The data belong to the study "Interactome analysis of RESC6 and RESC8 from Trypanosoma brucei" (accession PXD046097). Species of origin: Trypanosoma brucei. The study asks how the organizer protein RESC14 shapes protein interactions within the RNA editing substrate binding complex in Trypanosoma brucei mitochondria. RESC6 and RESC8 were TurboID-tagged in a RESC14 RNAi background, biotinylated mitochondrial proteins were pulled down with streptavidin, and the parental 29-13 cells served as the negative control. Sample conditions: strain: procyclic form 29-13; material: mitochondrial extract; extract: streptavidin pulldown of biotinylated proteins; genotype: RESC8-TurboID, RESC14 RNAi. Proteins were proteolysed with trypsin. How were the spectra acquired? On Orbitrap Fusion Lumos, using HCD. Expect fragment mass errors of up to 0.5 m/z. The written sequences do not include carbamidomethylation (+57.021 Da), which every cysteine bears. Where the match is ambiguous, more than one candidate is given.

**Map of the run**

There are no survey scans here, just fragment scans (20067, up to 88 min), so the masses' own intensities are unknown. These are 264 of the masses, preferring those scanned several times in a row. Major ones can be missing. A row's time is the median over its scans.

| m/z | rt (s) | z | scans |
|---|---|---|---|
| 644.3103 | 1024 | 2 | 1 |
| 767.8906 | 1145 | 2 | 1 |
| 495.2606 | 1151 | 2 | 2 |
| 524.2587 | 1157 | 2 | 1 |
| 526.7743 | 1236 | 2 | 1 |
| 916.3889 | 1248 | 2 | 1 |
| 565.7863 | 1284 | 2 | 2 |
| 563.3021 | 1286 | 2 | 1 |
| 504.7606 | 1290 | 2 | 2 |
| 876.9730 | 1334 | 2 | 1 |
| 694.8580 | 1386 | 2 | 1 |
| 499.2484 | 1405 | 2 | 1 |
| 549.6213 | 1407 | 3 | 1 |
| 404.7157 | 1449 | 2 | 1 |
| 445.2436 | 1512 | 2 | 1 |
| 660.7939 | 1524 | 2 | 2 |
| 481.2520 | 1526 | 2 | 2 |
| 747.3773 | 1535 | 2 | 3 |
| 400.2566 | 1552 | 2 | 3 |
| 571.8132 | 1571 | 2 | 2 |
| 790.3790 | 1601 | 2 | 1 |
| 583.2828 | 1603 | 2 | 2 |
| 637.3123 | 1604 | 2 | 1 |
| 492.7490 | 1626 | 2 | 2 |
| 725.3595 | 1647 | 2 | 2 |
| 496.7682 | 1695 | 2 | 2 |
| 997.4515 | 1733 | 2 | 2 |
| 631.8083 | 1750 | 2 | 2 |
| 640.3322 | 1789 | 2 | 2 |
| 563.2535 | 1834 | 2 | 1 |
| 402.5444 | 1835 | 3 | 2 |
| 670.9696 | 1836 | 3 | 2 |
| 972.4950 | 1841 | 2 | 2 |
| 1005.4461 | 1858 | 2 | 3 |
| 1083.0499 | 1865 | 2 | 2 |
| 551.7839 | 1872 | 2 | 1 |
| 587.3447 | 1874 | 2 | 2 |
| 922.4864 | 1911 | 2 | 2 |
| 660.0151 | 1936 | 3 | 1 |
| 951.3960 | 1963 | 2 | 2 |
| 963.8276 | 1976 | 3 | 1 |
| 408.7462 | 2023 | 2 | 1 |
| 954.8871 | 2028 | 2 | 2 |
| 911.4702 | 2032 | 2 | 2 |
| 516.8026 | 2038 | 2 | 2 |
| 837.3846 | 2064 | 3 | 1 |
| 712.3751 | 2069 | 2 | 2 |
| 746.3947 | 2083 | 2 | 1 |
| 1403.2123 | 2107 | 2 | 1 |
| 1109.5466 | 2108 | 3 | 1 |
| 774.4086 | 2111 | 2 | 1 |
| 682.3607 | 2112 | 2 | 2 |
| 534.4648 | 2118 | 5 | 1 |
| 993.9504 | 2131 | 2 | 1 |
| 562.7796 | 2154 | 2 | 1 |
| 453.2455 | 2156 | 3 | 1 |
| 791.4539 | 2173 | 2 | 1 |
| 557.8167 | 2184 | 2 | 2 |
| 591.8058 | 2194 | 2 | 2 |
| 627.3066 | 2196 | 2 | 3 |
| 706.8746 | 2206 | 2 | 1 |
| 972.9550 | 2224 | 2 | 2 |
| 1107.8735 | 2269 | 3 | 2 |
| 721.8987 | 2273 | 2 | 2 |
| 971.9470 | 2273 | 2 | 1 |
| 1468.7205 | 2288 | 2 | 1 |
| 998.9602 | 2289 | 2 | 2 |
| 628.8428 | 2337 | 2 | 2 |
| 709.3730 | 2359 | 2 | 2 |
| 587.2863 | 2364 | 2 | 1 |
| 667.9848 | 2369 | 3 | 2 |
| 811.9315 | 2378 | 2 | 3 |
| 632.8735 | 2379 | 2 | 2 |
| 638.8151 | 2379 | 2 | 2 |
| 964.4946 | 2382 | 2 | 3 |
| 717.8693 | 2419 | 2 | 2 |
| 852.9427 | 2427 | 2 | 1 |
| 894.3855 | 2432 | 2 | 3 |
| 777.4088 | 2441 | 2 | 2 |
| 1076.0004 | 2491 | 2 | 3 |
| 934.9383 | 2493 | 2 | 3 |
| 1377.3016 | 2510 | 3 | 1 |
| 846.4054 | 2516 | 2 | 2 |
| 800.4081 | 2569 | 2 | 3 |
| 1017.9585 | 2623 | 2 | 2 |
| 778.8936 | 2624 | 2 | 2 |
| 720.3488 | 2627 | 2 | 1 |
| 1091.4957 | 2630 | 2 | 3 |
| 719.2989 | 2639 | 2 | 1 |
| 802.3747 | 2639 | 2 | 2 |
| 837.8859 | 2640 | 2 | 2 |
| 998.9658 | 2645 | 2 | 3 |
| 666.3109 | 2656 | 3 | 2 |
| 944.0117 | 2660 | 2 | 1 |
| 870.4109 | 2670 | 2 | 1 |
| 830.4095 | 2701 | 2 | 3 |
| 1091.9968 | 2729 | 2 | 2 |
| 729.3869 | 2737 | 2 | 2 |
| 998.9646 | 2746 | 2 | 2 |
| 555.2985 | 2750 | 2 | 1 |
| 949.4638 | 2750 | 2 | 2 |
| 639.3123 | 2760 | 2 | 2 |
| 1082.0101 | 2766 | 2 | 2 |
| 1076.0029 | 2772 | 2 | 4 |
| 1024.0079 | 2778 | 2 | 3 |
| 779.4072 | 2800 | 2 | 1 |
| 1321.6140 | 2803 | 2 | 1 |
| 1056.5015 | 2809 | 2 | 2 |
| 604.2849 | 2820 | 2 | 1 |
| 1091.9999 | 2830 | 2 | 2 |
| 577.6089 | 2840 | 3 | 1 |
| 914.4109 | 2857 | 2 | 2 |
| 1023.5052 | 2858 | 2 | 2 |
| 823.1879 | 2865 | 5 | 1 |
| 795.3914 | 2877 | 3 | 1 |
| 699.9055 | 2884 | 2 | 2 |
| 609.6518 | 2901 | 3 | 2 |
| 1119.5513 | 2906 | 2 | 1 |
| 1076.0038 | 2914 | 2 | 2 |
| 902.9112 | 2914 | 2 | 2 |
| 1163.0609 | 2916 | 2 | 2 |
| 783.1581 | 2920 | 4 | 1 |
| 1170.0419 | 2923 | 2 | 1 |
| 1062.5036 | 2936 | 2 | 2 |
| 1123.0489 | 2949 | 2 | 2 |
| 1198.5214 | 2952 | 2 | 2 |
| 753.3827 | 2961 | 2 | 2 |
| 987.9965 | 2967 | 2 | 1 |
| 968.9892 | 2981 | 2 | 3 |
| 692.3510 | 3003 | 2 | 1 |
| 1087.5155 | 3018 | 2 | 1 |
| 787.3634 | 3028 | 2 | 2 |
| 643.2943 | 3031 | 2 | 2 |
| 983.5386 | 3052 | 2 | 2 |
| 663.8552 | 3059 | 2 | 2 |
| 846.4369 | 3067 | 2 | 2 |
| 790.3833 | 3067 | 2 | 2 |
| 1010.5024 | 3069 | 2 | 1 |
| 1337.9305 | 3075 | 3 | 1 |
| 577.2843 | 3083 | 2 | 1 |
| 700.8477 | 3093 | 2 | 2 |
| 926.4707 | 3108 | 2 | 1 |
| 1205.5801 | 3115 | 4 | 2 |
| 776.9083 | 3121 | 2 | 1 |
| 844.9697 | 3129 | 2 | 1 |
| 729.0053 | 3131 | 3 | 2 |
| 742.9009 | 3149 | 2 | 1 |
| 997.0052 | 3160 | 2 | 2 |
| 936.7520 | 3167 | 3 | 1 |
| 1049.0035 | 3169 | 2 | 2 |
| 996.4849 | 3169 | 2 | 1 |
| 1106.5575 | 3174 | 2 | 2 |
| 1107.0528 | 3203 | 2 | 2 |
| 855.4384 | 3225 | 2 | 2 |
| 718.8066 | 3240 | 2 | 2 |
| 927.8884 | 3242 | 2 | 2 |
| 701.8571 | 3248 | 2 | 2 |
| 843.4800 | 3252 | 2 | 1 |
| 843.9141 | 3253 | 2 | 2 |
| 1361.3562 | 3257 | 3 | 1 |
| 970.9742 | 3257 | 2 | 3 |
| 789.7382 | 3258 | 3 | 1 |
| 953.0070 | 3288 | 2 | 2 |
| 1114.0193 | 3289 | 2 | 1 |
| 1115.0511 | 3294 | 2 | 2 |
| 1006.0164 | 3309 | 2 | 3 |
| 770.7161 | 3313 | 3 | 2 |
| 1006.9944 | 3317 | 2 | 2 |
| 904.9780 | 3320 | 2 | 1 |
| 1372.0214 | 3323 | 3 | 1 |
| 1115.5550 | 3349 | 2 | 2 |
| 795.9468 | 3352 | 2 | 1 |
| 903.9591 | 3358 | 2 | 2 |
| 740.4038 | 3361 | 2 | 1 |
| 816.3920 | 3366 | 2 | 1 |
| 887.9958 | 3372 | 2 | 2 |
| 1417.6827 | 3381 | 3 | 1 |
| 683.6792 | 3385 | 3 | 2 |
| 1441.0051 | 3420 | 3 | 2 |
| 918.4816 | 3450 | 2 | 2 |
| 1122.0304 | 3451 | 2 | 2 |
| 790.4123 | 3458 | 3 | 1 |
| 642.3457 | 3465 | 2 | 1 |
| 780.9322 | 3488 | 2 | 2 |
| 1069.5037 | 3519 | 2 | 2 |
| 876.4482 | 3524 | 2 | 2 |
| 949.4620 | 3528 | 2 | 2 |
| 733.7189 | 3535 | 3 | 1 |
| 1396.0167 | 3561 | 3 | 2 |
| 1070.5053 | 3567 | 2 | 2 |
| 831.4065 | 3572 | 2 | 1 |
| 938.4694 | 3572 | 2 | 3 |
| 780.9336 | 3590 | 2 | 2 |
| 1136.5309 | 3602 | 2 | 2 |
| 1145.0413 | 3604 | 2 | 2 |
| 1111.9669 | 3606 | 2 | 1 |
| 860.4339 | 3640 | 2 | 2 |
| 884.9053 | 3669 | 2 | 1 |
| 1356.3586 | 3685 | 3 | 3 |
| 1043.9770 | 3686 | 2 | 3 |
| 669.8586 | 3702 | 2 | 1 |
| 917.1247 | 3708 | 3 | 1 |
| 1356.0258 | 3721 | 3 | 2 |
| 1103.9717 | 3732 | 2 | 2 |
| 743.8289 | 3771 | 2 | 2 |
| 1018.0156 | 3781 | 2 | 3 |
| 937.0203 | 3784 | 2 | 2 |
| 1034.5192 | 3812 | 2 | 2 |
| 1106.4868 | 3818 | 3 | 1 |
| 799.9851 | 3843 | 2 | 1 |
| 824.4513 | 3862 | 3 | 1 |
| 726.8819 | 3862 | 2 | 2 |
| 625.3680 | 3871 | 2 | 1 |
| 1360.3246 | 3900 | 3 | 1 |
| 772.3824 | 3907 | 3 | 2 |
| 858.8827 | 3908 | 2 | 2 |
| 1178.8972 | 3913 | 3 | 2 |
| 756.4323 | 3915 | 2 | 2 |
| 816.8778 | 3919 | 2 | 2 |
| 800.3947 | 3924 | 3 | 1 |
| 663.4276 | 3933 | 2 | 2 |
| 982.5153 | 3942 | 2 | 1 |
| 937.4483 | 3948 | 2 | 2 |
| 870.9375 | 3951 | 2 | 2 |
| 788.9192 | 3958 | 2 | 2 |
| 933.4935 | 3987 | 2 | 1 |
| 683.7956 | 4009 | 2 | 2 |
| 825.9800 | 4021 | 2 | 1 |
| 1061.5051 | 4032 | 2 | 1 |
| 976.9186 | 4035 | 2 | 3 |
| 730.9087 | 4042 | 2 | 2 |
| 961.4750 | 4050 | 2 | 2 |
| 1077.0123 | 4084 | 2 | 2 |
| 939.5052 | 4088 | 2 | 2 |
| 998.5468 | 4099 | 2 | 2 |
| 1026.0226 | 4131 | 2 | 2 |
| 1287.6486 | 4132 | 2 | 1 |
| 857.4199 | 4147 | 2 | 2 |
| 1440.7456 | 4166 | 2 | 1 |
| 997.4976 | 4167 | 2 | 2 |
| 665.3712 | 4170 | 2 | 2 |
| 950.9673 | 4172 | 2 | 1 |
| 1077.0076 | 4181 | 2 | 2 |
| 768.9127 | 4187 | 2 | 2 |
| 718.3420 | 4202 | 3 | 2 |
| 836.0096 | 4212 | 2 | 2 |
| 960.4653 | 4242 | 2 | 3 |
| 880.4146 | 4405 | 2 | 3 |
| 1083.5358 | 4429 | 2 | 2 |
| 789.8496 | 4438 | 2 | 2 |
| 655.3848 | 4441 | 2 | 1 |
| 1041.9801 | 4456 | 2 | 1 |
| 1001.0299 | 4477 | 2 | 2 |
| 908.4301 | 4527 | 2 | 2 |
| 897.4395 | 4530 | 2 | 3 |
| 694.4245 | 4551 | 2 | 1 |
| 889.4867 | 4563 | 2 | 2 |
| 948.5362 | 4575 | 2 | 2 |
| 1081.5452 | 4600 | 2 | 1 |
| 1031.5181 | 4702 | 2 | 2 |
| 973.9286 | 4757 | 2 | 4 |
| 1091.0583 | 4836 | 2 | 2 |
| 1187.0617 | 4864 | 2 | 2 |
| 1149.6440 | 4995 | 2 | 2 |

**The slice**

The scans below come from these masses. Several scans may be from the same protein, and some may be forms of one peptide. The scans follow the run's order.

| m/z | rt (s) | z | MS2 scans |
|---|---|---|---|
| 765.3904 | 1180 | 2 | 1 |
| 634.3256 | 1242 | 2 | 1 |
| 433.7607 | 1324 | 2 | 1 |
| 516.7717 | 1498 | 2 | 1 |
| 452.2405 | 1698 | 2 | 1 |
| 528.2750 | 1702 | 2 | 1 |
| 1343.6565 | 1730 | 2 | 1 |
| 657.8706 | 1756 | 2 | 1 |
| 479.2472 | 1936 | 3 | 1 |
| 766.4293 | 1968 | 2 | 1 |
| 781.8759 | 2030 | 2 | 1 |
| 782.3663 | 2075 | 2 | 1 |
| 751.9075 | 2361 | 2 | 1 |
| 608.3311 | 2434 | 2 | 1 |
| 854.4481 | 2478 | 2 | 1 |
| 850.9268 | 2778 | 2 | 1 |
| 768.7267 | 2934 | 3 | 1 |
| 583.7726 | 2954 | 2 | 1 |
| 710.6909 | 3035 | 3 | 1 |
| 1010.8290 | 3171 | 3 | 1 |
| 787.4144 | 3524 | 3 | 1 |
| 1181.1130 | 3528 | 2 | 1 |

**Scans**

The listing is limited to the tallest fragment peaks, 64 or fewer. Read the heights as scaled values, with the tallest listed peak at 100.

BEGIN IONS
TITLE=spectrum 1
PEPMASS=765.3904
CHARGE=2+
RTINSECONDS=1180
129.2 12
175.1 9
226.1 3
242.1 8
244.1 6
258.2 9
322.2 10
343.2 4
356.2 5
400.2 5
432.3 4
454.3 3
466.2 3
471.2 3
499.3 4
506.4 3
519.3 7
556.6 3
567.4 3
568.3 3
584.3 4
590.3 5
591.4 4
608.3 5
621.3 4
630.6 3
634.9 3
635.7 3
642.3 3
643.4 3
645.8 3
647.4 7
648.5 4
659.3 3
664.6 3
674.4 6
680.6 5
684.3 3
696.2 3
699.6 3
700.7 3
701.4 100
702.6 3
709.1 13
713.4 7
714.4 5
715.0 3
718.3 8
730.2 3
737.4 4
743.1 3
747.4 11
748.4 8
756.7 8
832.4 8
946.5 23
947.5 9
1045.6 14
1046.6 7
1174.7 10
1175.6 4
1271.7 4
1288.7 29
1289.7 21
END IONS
Rank 1: IKNEVNNAQSAGER [high]
Source protein: Ubiquitin-like 1-activating enzyme E1A (Tb09.211.3610, Q38DE8)
Fragment matches: 175.1 y1, 432.3 y4, 519.3 y5, 647.4 y6, 718.3 y7, 832.4 y8, 946.5 y9, 1045.6 y10, 1174.7 y11, 1288.7 y12, 709.1 y13++, 242.1 b2, 356.2 b3, 584.3 b5, 343.2 y3-H2O, 701.4 y7-NH3, 1271.7 y12-NH3, 567.4 b5-NH3, 756.7 prec-H2O++, 648.5 y6 M+1, 947.5 y9 M+1, 1046.6 y10 M+1, 1175.6 y11 M+1, 1289.7 y12 M+1

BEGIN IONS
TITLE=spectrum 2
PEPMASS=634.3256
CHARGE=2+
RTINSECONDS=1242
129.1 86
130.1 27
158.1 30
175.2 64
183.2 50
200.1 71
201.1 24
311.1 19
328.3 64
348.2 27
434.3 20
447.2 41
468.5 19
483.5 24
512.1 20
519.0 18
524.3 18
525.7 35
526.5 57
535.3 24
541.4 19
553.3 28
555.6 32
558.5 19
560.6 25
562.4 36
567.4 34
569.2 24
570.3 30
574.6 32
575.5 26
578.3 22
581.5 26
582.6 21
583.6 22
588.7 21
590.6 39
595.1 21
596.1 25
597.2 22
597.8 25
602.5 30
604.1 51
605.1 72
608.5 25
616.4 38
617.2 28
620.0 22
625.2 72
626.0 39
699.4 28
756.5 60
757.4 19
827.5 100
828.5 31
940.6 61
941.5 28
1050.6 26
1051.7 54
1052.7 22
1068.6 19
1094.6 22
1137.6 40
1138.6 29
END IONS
Rank 1: AQQLAGHDVSGGK [high]
Source protein: Transmembrane protein (Tb07.29K4.730, Q57VR0)
Fragment matches: 348.2 y4, 447.2 y5, 562.4 y6, 699.4 y7, 756.5 y8, 827.5 y9, 940.6 y10, 1068.6 y11, 200.1 b2, 328.3 b3, 129.1 y1-H2O, 1050.6 y11-H2O, 183.2 b2-NH3, 311.1 b3-NH3, 541.4 a6, 625.2 prec-H2O++, 757.4 y8 M+1, 828.5 y9 M+1, 941.5 y10 M+1

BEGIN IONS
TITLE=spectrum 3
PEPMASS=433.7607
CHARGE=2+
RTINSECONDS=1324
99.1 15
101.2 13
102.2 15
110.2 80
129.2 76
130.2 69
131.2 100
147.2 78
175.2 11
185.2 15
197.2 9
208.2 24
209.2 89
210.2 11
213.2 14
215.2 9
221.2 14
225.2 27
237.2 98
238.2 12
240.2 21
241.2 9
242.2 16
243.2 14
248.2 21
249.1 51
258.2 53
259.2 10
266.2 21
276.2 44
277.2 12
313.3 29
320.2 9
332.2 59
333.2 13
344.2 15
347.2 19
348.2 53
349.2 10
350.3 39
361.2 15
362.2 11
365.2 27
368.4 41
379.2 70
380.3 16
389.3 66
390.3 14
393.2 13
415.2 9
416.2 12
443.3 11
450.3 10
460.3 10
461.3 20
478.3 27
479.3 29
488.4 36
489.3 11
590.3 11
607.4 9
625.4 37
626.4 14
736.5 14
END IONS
Rank 1: LQHVIEK [high]
Source protein: Uncharacterized protein (Tb10.61.2210, Q388F2)
Fragment matches: 147.2 y1, 276.2 y2, 389.3 y3, 488.4 y4, 625.4 y5, 313.3 y5++, 242.2 b2, 379.2 b3, 478.3 b4, 607.4 y5-H2O, 736.5 y6-NH3, 225.2 b2-NH3, 361.2 b3-H2O, 460.3 b4-H2O, 461.3 b4-NH3, 110.2 Imm-H, 380.3 b3 M+1, 390.3 y3 M+1, 489.3 y4 M+1, 626.4 y5 M+1

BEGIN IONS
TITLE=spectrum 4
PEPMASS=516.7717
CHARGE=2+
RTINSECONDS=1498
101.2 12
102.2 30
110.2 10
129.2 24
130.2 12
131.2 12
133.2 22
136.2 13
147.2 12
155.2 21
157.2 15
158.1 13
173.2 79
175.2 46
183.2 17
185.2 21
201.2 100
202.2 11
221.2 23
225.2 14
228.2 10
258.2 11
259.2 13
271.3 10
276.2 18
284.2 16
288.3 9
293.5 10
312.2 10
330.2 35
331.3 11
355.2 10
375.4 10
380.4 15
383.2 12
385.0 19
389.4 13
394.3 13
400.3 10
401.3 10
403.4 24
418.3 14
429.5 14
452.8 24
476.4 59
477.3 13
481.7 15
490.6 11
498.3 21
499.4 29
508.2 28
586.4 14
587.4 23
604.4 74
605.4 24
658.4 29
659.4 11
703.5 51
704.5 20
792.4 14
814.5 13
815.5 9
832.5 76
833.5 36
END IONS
Rank 1: AEEVQSTIR [high]
Source protein: SET domain-containing protein (Tb04.1D20.170, Q57Y34)
Fragment matches: 175.2 y1, 288.3 y2, 389.4 y3, 476.4 y4, 604.4 y5, 703.5 y6, 832.5 y7, 201.2 b2, 330.2 b3, 157.2 y1-H2O, 271.3 y2-NH3, 586.4 y5-H2O, 587.4 y5-NH3, 814.5 y7-H2O, 183.2 b2-H2O, 312.2 b3-H2O, 173.2 a2, 477.3 y4 M+1, 605.4 y5 M+1, 704.5 y6 M+1, 833.5 y7 M+1

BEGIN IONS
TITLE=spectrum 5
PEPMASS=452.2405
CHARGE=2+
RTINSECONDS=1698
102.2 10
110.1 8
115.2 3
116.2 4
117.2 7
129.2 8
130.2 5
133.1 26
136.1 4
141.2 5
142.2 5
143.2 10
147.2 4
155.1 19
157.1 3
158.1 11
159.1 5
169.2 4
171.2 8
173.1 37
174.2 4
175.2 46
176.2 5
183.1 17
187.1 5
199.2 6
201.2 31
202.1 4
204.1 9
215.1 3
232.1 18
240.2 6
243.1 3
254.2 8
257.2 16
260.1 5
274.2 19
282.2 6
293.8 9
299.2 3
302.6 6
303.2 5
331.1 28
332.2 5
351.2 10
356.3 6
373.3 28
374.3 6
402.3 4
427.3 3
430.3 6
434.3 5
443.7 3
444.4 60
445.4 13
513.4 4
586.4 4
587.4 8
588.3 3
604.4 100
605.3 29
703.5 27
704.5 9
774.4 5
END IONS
Rank 1: EAVCAVVR [high]
Source protein: SET domain-containing protein (Tb04.1D20.170, Q57Y34)
Fragment matches: 175.2 y1, 274.2 y2, 373.3 y3, 444.4 y4, 604.4 y5, 703.5 y6, 774.4 y7, 201.2 b2, 158.1 y1-NH3, 257.2 y2-NH3, 356.3 y3-NH3, 427.3 y4-NH3, 586.4 y5-H2O, 587.4 y5-NH3, 183.1 b2-H2O, 282.2 b3-H2O, 513.4 b5-H2O, 102.2 a1, 173.1 a2, 374.3 y3 M+1, 445.4 y4 M+1, 588.3 y5-NH3 M+1, 605.3 y5 M+1, 704.5 y6 M+1

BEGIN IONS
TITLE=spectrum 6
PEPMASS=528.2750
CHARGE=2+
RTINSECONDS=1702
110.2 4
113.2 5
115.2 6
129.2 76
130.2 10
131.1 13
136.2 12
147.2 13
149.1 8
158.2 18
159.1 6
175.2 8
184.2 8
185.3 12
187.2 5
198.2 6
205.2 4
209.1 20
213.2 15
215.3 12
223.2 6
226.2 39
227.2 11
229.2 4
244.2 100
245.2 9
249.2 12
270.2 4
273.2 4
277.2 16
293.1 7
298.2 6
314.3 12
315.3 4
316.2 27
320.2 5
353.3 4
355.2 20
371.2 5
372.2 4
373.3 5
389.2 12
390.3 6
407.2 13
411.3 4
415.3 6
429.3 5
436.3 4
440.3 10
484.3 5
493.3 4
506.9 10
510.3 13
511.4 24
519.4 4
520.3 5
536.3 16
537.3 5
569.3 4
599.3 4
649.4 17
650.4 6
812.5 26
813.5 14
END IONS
Rank 1: DKYIYEPK [high]
Source protein: Ubiquinol-cytochrome c reductase complex 14 kDa protein (Tb10.70.2970, Q38BH2)
Fragment matches: 147.2 y1, 373.3 y3, 536.3 y4, 649.4 y5, 812.5 y6, 407.2 b3, 520.3 b4, 129.2 y1-H2O, 355.2 y3-H2O, 389.2 b3-H2O, 226.2 b2-H2O or y2-H2O, 244.2 y2 or b2, 136.2 Imm-Y, 537.3 y4 M+1, 650.4 y5 M+1, 813.5 y6 M+1

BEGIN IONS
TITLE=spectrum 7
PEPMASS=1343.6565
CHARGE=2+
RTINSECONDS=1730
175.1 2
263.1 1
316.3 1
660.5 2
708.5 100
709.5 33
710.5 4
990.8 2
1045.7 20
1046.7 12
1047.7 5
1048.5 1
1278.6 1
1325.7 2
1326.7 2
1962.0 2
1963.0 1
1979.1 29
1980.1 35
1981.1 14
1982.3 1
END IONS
Rank 1: GSSSSNGMQRVVETHFWSLTRYR at M+1 [very low]
Source protein: Transmembrane protein (Tb07.29K4.730, Q57VR0), if the peptide is right
Fragment matches: 175.1 y1, 708.5 y5, 709.5 y5 M+1

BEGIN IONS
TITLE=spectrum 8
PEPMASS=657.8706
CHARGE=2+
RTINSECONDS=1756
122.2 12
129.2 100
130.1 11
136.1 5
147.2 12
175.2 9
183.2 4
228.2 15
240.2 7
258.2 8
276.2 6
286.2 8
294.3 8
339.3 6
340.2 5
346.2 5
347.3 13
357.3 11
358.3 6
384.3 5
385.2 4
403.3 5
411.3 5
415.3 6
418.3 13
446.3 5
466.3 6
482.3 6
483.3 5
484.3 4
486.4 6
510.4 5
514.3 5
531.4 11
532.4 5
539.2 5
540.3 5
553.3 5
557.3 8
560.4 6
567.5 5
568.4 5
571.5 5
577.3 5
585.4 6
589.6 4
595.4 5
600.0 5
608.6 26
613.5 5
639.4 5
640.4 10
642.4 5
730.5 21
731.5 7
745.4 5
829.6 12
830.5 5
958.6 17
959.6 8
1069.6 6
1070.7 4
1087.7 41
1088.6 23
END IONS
Rank 1: VKEEVAQLAAEK [high]
Source protein: Transmembrane protein (Tb07.29K4.730, Q57VR0)
Fragment matches: 147.2 y1, 276.2 y2, 347.3 y3, 418.3 y4, 531.4 y5, 730.5 y7, 829.6 y8, 415.3 y8++, 958.6 y9, 1087.7 y10, 608.6 y11++, 228.2 b2, 357.3 b3, 486.4 b4, 585.4 b5, 129.2 y1-H2O, 258.2 y2-H2O, 514.3 y5-NH3, 642.4 y6-NH3, 1069.6 y10-H2O, 339.3 b3-H2O, 567.5 b5-H2O, 568.4 b5-NH3, 639.4 b6-NH3, 557.3 a5, 532.4 y5 M+1, 731.5 y7 M+1, 830.5 y8 M+1, 959.6 y9 M+1, 1088.6 y10 M+1

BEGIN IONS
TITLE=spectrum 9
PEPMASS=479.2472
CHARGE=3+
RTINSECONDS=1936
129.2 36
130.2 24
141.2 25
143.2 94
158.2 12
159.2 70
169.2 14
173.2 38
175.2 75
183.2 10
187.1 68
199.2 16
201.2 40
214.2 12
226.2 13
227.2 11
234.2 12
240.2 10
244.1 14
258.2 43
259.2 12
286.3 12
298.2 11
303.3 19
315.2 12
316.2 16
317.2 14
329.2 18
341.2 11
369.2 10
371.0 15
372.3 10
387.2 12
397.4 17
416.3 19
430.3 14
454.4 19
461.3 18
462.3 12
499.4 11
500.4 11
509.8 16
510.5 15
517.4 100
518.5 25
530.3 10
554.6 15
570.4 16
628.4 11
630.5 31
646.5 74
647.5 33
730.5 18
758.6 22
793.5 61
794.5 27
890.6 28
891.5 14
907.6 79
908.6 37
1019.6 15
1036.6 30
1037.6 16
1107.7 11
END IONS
Rank 1: AAADAENFETLKR [high]
Source protein: Uncharacterized protein (Tb10.61.2210, Q388F2)
Fragment matches: 175.2 y1, 303.3 y2, 416.3 y3, 517.4 y4, 646.5 y5, 793.5 y6, 397.4 y6++, 907.6 y7, 454.4 y7++, 1036.6 y8, 1107.7 y9, 554.6 y9++, 143.2 b2, 214.2 b3, 329.2 b4, 158.2 y1-NH3, 286.3 y2-NH3, 499.4 y4-H2O, 500.4 y4-NH3, 628.4 y5-H2O, 890.6 y7-NH3, 1019.6 y8-NH3, 372.3 a5, 518.5 y4 M+1, 794.5 y6 M+1, 891.5 y7-NH3 M+1, 908.6 y7 M+1, 1037.6 y8 M+1

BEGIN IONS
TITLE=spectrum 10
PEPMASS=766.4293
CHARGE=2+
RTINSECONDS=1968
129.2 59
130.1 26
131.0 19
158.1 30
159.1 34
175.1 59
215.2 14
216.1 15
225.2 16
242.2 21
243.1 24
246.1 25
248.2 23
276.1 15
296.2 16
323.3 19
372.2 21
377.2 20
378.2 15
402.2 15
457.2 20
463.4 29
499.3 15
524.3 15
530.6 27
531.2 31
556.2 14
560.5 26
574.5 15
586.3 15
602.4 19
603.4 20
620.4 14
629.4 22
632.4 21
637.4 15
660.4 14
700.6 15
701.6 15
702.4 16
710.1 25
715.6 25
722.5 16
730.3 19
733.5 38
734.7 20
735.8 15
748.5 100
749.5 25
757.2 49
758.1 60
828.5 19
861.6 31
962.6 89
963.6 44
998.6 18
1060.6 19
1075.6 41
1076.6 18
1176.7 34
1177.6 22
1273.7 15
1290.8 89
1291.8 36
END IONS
Rank 1: QKSLEM[Oxidation]VLGQRAR [medium]
Source protein: C2H2-type domain-containing protein (Tb08.28A12.130, Q57WL9), if the peptide is right
Fragment matches: 175.1 y1, 246.1 y2, 402.2 y3, 530.6 y4, 700.6 y6, 1075.6 y9, 702.4 y12++, 457.2 b4, 586.3 b5, 733.5 b6, 158.1 y1-NH3, 757.2 prec-H2O++, 734.7 b6 M+1, 1076.6 y9 M+1

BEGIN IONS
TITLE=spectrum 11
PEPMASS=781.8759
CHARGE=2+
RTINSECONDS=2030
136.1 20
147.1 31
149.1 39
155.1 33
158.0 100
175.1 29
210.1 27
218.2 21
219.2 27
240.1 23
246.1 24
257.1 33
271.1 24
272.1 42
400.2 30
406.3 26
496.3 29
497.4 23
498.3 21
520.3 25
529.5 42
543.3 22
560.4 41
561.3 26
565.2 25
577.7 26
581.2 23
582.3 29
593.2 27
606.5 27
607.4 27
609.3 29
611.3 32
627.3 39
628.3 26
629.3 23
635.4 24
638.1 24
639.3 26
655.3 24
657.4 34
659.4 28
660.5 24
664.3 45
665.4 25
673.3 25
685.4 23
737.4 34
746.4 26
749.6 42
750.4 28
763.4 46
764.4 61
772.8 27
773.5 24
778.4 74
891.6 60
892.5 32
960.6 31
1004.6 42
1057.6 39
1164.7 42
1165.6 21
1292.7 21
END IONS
Rank 1: AAQQCLLNGSNGMAK [high]
Source protein: Uncharacterized protein (Tb10.61.2210, Q388F2)
Fragment matches: 147.1 y1, 218.2 y2, 406.3 y4, 520.3 y5, 664.3 y7, 778.4 y8, 891.6 y9, 1004.6 y10, 1164.7 y11, 1292.7 y12, 746.4 y14++, 271.1 b3, 772.8 prec-H2O++, 665.4 y7 M+1, 892.5 y9 M+1, 1165.6 y11 M+1

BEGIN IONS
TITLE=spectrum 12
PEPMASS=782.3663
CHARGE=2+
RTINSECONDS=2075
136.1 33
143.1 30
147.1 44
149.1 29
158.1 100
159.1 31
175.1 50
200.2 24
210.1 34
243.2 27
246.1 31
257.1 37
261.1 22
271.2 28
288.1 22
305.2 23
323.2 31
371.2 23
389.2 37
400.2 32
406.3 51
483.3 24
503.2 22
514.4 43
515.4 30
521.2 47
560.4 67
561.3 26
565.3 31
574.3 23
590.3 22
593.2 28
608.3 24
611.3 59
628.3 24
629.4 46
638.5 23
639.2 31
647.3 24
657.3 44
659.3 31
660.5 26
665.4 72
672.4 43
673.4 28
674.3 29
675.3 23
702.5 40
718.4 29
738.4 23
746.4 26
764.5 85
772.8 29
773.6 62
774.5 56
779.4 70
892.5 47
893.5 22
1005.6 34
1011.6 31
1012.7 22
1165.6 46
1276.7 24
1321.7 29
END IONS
Relative to scan 11, the neutral mass is about 0.98 Da heavier. Recurring here: that scan's b3, y1 and y4.
Rank 1: AAQQCLLNGSN[Deamidated]GMAK [high]
Source protein: Uncharacterized protein (Tb10.61.2210, Q388F2)
Fragment matches: 147.1 y1, 406.3 y4, 521.2 y5, 608.3 y6, 665.4 y7, 779.4 y8, 892.5 y9, 1005.6 y10, 1165.6 y11, 143.1 b2, 271.2 b3, 672.4 b6, 200.2 y2-H2O, 590.3 y6-H2O, 574.3 y11-H2O++, 1276.7 y12-NH3, 638.5 y12-H2O++, 243.2 a3, 371.2 a4, 503.2 y5-H2O or y10++, 647.3 y12++ or y7-H2O, 773.6 prec-H2O++, 893.5 y9 M+1

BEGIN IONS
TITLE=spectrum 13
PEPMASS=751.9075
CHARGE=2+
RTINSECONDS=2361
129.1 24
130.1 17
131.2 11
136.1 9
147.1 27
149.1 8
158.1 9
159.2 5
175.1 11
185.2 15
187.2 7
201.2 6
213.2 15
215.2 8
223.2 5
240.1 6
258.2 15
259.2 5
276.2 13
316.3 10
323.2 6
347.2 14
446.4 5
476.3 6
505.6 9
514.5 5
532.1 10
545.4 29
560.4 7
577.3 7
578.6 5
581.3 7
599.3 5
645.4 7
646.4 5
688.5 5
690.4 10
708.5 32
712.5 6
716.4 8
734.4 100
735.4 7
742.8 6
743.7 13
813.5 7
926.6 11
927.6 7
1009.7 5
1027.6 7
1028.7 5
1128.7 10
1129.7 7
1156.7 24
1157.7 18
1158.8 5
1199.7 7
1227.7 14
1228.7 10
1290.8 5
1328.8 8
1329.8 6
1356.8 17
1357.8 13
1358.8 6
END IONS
Rank 1: VLLDRDTLTEAEK [high]
Source protein: MICOS complex subunit MIC10 (Tb10.70.6330, Q38C83)
Fragment matches: 147.1 y1, 276.2 y2, 347.2 y3, 476.3 y4, 577.3 y5, 690.4 y6, 532.1 y9++, 1290.8 y11, 213.2 b2, 712.5 b6, 813.5 b7, 926.6 b8, 1027.6 b9, 1156.7 b10, 1227.7 b11, 1356.8 b12, 129.1 y1-H2O, 258.2 y2-H2O, 560.4 y5-NH3, 1009.7 b9-H2O, 185.2 a2, 1199.7 a11, 1328.8 a12, 927.6 b8 M+1, 1028.7 b9 M+1, 1157.7 b10 M+1, 1228.7 b11 M+1, 1357.8 b12 M+1

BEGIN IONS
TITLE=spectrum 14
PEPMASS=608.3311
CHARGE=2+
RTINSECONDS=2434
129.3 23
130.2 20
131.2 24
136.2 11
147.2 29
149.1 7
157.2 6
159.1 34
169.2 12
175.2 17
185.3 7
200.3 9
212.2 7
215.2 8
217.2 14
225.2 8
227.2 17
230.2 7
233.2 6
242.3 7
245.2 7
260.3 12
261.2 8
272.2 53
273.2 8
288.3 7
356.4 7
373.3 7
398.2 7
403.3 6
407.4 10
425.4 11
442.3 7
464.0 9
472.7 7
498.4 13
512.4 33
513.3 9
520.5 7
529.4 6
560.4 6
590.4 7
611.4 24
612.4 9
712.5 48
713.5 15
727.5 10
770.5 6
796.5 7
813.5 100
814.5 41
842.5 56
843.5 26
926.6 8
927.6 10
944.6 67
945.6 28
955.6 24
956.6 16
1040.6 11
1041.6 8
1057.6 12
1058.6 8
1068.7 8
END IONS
Rank 1: SALMTTVSHLR [high]
Source protein: Uncharacterized protein (Tb10.61.2210, Q388F2)
Fragment matches: 175.2 y1, 288.3 y2, 425.4 y3, 512.4 y4, 611.4 y5, 712.5 y6, 813.5 y7, 944.6 y8, 1057.6 y9, 529.4 y9++, 159.1 b2, 272.2 b3, 403.3 b4, 1041.6 b10, 157.2 y1-H2O, 796.5 y7-NH3, 926.6 y8-H2O, 927.6 y8-NH3, 464.0 y8-H2O++, 1040.6 y9-NH3, 131.2 a2, 407.4 y7++ or y3-H2O, 513.3 y4 M+1, 612.4 y5 M+1, 713.5 y6 M+1, 814.5 y7 M+1, 945.6 y8 M+1, 1058.6 y9 M+1

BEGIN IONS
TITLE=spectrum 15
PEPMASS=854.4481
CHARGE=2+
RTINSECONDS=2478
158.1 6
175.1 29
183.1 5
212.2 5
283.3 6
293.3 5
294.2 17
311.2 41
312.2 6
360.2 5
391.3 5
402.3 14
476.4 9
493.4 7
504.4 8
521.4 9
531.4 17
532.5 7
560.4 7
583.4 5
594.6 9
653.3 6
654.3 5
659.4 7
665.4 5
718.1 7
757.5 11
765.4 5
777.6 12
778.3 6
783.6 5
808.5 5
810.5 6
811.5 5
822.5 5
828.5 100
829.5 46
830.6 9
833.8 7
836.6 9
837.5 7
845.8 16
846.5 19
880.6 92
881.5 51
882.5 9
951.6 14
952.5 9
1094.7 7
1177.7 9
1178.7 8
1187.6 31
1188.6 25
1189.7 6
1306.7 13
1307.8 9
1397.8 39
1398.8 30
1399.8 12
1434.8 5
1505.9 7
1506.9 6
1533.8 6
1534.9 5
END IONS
Rank 1: GPRPIPFDAPEEQVR [high]
Source protein: Uncharacterized protein (Tb10.61.2210, Q388F2)
Fragment matches: 175.1 y1, 402.3 y3, 531.4 y4, 757.5 y6, 828.5 y7, 1187.6 y10, 594.6 y10++, 1397.8 y12, 777.6 y13++, 311.2 b3, 521.4 b5, 765.4 b7, 880.6 b8, 951.6 b9, 476.4 b9++, 1177.7 b11, 1306.7 b12, 1434.8 b13, 1533.8 b14, 158.1 y1-NH3, 810.5 y7-H2O, 293.3 b3-H2O, 294.2 b3-NH3, 391.3 b4-NH3, 504.4 b5-NH3, 283.3 a3, 493.4 a5, 1505.9 a14, 845.8 prec-H2O++, 532.5 y4 M+1, 829.5 y7 M+1, 881.5 b8 M+1, 952.5 b9 M+1, 1178.7 b11 M+1, 1188.6 y10 M+1, 1307.8 b12 M+1, 1398.8 y12 M+1, 1534.9 b14 M+1

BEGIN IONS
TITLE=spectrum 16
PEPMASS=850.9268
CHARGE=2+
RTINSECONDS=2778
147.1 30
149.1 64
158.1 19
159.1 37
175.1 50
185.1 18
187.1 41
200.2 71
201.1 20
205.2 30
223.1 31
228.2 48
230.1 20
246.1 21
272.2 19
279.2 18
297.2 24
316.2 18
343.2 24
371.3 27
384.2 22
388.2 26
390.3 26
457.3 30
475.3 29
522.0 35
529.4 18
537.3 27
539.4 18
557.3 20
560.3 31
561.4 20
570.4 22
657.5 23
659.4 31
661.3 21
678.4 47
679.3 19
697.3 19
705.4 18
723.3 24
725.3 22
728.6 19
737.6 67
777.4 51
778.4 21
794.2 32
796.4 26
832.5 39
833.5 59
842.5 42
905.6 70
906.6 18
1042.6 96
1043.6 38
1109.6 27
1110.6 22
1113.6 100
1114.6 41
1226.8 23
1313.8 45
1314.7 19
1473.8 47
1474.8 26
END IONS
Rank 1: NICSIAHQVSSTVER [high]
Source protein: GRAM domain-containing protein (Tb09.160.5200, Q38EN1)
Fragment matches: 175.1 y1, 678.4 y6, 777.4 y7, 905.6 y8, 1042.6 y9, 522.0 y9++, 1113.6 y10, 557.3 y10++, 1226.8 y11, 1313.8 y12, 657.5 y12++, 1473.8 y13, 737.6 y13++, 794.2 y14++, 228.2 b2, 388.2 b3, 475.3 b4, 659.4 b6, 796.4 b7, 1110.6 b10, 158.1 y1-NH3, 661.3 y6-NH3, 728.6 y13-H2O++, 371.3 b3-NH3, 457.3 b4-H2O, 570.4 b5-H2O, 200.2 a2, 560.3 a5, 679.3 y6 M+1, 906.6 y8 M+1, 1043.6 y9 M+1, 1114.6 y10 M+1, 1314.7 y12 M+1, 1474.8 y13 M+1

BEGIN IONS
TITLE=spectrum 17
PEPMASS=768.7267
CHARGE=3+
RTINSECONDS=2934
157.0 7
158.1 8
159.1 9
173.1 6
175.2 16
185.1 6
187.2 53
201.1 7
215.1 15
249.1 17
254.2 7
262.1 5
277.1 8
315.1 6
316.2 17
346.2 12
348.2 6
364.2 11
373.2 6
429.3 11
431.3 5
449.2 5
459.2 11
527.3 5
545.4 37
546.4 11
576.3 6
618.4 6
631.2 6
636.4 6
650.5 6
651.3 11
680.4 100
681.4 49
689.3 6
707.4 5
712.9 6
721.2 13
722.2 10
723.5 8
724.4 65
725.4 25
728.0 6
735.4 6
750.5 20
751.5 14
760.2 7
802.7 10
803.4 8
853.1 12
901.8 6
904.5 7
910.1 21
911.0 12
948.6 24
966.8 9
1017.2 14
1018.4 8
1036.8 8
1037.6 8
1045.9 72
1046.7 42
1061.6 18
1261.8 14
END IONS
Rank 1: TIGTLNTYGPRPEGAGVVWCR [high]
Source protein: Uncharacterized protein (Tb10.61.2210, Q388F2)
Fragment matches: 175.2 y1, 721.2 y13++, 802.7 y14++, 853.1 y15++, 910.1 y16++, 966.8 y17++, 1017.2 y18++, 1045.9 y19++, 215.1 b2, 373.2 b4, 636.4 b12++, 157.0 y1-H2O, 158.1 y1-NH3, 254.2 b3-H2O, 187.2 a2, 159.1 Imm-W

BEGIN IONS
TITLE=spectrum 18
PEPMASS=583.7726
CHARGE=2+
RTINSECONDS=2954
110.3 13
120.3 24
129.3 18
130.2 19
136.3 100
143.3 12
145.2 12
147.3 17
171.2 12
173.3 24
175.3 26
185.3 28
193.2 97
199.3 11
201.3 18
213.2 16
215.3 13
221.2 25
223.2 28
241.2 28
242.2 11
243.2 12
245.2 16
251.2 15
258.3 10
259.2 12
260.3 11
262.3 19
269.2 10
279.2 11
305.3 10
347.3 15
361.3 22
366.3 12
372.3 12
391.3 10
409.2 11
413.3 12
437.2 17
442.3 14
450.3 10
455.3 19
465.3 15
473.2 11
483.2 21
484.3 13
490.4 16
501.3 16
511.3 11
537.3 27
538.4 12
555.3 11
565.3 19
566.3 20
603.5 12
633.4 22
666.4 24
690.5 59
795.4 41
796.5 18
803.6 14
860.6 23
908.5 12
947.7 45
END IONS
Rank 1: [Acetyl]-SEIEESFQR [high]
Source protein: Dynein light chain roadblock (Tb09.211.4920, Q38D18)
Fragment matches: 175.3 y1, 450.3 y3, 537.3 y4, 269.2 y4++, 666.4 y5, 795.4 y6, 908.5 y7, 130.2 b1, 259.2 b2, 372.3 b3, 501.3 b4, 241.2 b2-H2O, 483.2 b4-H2O, 120.3 Imm-F, 538.4 y4 M+1, 796.5 y6 M+1

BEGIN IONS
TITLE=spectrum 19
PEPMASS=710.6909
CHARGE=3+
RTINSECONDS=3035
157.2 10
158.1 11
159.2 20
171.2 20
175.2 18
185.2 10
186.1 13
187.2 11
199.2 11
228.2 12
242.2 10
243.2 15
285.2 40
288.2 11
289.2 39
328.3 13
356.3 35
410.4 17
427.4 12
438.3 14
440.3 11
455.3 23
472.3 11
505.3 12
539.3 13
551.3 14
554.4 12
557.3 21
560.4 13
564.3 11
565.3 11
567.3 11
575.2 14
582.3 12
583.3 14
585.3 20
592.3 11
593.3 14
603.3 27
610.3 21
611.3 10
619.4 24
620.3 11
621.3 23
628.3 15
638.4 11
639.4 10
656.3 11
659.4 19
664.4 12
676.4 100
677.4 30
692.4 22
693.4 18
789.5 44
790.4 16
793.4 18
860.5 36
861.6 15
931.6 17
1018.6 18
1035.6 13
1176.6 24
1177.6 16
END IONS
Rank 1: GLNAVVDDGIGTSAALGNTDNR [high]
Source protein: Uncharacterized protein (Tb10.61.2210, Q388F2)
Fragment matches: 175.2 y1, 289.2 y2, 505.3 y4, 619.4 y5, 676.4 y6, 789.5 y7, 860.5 y8, 931.6 y9, 1018.6 y10, 560.4 y11++, 1176.6 y12, 171.2 b2, 285.2 b3, 356.3 b4, 455.3 b5, 554.4 b6, 157.2 y1-H2O, 158.1 y1-NH3, 659.4 y6-NH3, 438.3 b5-NH3, 328.3 a4, 427.4 a5, 620.3 y5 M+1, 677.4 y6 M+1, 790.4 y7 M+1, 861.6 y8 M+1, 1177.6 y12 M+1

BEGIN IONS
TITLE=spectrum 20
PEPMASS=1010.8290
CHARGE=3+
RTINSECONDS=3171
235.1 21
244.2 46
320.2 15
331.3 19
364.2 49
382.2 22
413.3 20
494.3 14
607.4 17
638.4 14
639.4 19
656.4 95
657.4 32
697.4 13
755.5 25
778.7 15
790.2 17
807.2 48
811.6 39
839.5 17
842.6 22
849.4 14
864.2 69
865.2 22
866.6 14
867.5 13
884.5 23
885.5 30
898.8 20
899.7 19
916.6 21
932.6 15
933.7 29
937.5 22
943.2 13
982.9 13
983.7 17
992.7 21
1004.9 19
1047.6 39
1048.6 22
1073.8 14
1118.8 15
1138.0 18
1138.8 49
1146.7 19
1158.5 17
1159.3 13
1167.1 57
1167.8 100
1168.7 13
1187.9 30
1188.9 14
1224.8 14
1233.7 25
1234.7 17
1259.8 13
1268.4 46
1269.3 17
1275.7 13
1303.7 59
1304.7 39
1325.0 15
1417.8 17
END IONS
Rank 1: FSFLSDPSERHPPDALSVYEVPNNSPK at M+1 [fairly high]
Source protein: SET domain-containing protein (Tb04.1D20.170, Q57Y34)
Fragment matches: 244.2 y2, 331.3 y3, 656.4 y6, 755.5 y7, 884.5 y8, 1047.6 y9, 1146.7 y10, 1233.7 y11, 1417.8 y13, 864.2 y16++, 1118.8 y20++, 1167.1 y21++, 778.7 y21+++, 1224.8 y22++, 1268.4 y23++, 1325.0 y24++, 235.1 b2, 382.2 b3, 697.4 b6, 1303.7 b11, 807.2 b14++, 842.6 b15++, 1073.8 b19++, 1138.0 b20++, 1187.9 b21++, 638.4 y6-H2O, 639.4 y6-NH3, 866.6 y8-H2O, 364.2 b3-H2O, 933.7 b17-H2O++, 1275.7 a11, 932.6 y17++ or y25+++, 1004.9 prec-H2O+++, 657.4 y6 M+1, 1048.6 y9 M+1, 1234.7 y11 M+1, 1304.7 b11 M+1

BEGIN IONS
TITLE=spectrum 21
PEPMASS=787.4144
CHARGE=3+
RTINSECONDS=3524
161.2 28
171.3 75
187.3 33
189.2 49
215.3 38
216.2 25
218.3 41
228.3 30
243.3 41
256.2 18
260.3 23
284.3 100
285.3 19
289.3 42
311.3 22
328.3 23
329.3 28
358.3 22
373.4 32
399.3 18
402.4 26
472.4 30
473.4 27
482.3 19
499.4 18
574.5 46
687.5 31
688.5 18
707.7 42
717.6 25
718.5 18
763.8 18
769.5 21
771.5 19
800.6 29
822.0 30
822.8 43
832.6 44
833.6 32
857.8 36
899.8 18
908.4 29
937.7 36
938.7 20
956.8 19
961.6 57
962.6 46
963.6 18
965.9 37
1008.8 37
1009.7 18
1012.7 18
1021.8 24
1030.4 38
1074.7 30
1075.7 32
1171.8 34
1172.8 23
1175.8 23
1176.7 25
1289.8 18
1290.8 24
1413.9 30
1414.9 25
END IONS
Rank 1: STIEDTATQNQYAHLITALAAK [high]
Source protein: Dynein light chain roadblock (Tb09.211.4920, Q38D18)
Fragment matches: 218.3 y2, 289.3 y3, 402.4 y4, 473.4 y5, 574.5 y6, 687.5 y7, 800.6 y8, 937.7 y9, 1008.8 y10, 1171.8 y11, 1413.9 y13, 707.7 y13++, 771.5 y14++, 822.0 y15++, 857.8 y16++, 908.4 y17++, 965.9 y18++, 1030.4 y19++, 189.2 b2, 956.8 y18-H2O++, 161.2 a2, 688.5 y7 M+1, 938.7 y9 M+1, 1009.7 y10 M+1, 1172.8 y11 M+1, 1414.9 y13 M+1

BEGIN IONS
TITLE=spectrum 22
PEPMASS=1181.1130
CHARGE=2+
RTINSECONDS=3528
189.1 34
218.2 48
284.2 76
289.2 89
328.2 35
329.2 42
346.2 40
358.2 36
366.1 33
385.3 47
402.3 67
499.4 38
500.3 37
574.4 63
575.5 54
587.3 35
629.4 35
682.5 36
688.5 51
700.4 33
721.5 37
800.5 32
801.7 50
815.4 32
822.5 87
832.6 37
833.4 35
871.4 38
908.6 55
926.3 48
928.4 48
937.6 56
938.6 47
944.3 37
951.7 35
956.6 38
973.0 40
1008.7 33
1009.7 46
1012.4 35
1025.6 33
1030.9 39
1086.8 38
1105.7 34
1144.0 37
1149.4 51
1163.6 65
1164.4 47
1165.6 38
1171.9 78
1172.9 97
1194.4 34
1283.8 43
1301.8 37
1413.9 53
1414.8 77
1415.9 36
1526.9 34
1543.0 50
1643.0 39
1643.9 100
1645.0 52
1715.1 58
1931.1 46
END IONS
Rank 1: STIEDTATQNQ[Deamidated]YAHLITALAAK [very low] or STIEDTATQ[Deamidated]NQYAHLITALAAK [very low] or STIEDTATQNQYAHLITALAAK at M+1 [very low] or STIEDTATQN[Deamidated]QYAHLITALAAK [very low]
Source protein: Dynein light chain roadblock (Tb09.211.4920, Q38D18), if the peptide is right
Fragment matches for the first candidate: 218.2 y2, 289.2 y3, 402.3 y4, 574.4 y6, 800.5 y8, 937.6 y9, 1008.7 y10, 1414.8 y13, 1543.0 y14, 1643.9 y15, 822.5 y15++, 1715.1 y16, 908.6 y17++, 1931.1 y18, 189.1 b2, 284.2 b3-H2O, 629.4 b6-H2O, 700.4 b7-H2O, 1415.9 y13 M+1, 1645.0 y15 M+1

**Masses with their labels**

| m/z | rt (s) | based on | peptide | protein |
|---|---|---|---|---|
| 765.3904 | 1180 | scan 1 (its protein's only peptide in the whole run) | IKNEVNNAQSAGER | Ubiquitin-like 1-activating enzyme E1A (Q38DE8) (rests on one peptide) |
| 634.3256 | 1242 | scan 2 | AQQLAGHDVSGGK | Tb07.29K4.730 |
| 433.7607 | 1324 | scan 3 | LQHVIEK | Uncharacterized protein (Q388F2) |
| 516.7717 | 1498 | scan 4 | AEEVQSTIR | Tb04.1D20.170 |
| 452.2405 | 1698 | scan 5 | EAVCAVVR | Tb04.1D20.170 |
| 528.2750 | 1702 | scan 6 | DKYIYEPK | Ubiquinol-cytochrome c reductase complex 14 kDa protein (Q38BH2) |
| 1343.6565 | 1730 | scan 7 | GSSSSNGMQRVVETHFWSLTRYR at M+1 (only a guess) | Tb07.29K4.730, if the peptide is right |
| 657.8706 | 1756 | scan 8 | VKEEVAQLAAEK | Tb07.29K4.730 |
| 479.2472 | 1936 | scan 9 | AAADAENFETLKR | Uncharacterized protein (Q388F2) |
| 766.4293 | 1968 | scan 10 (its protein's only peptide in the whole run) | QKSLEM[Oxidation]VLGQRAR (uncertain) | Tb08.28A12.130, if the peptide is right (rests on one peptide) |
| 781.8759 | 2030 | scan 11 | AAQQCLLNGSNGMAK | Uncharacterized protein (Q388F2) |
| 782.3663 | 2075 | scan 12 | AAQQCLLNGSN[Deamidated]GMAK | Uncharacterized protein (Q388F2) |
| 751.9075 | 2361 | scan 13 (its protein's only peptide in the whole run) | VLLDRDTLTEAEK | MICOS complex subunit MIC10 (Q38C83) (rests on one peptide) |
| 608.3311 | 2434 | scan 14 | SALMTTVSHLR | Uncharacterized protein (Q388F2) |
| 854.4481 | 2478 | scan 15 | GPRPIPFDAPEEQVR | Uncharacterized protein (Q388F2) |
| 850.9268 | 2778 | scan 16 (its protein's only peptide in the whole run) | NICSIAHQVSSTVER | GRAM domain-containing protein (Q38EN1) (rests on one peptide) |
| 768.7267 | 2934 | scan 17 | TIGTLNTYGPRPEGAGVVWCR | Uncharacterized protein (Q388F2) |
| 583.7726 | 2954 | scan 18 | [Acetyl]-SEIEESFQR | Dynein light chain roadblock (Q38D18) |
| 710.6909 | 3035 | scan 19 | GLNAVVDDGIGTSAALGNTDNR | Uncharacterized protein (Q388F2) |
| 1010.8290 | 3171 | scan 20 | FSFLSDPSERHPPDALSVYEVPNNSPK at M+1 | Tb04.1D20.170 |
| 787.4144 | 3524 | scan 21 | STIEDTATQNQYAHLITALAAK | Dynein light chain roadblock (Q38D18) |
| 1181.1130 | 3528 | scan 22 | STIEDTATQNQ[Deamidated]YAHLITALAAK (only a guess) | Dynein light chain roadblock (Q38D18), if the peptide is right |

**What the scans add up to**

- Scans 2 and 8: 2 peptides of Transmembrane protein (Tb07.29K4.730, Q57VR0). These scans cover residues 110-121 and 274-286 of its 334 residues. Scan 7 may belong here too.
- Scans 3, 9, 11, 12, 14, 15, 17 and 19: 7 peptides of Uncharacterized protein (Tb10.61.2210, Q388F2). These scans cover residues 34-44, 111-125, 155-167, 171-185, 226-232 and 279-321 of its 337 residues.
- Scans 4, 5 and 20: 3 peptides of SET domain-containing protein (Tb04.1D20.170, Q57Y34). These scans cover residues 22-30, 63-89 and 507-514 of its 563 residues.
- Scans 18 and 21: 2 peptides of Dynein light chain roadblock (Tb09.211.4920, Q38D18). These scans cover residues 2-10 and 32-53 of its 98 residues. Scan 22 may belong here too.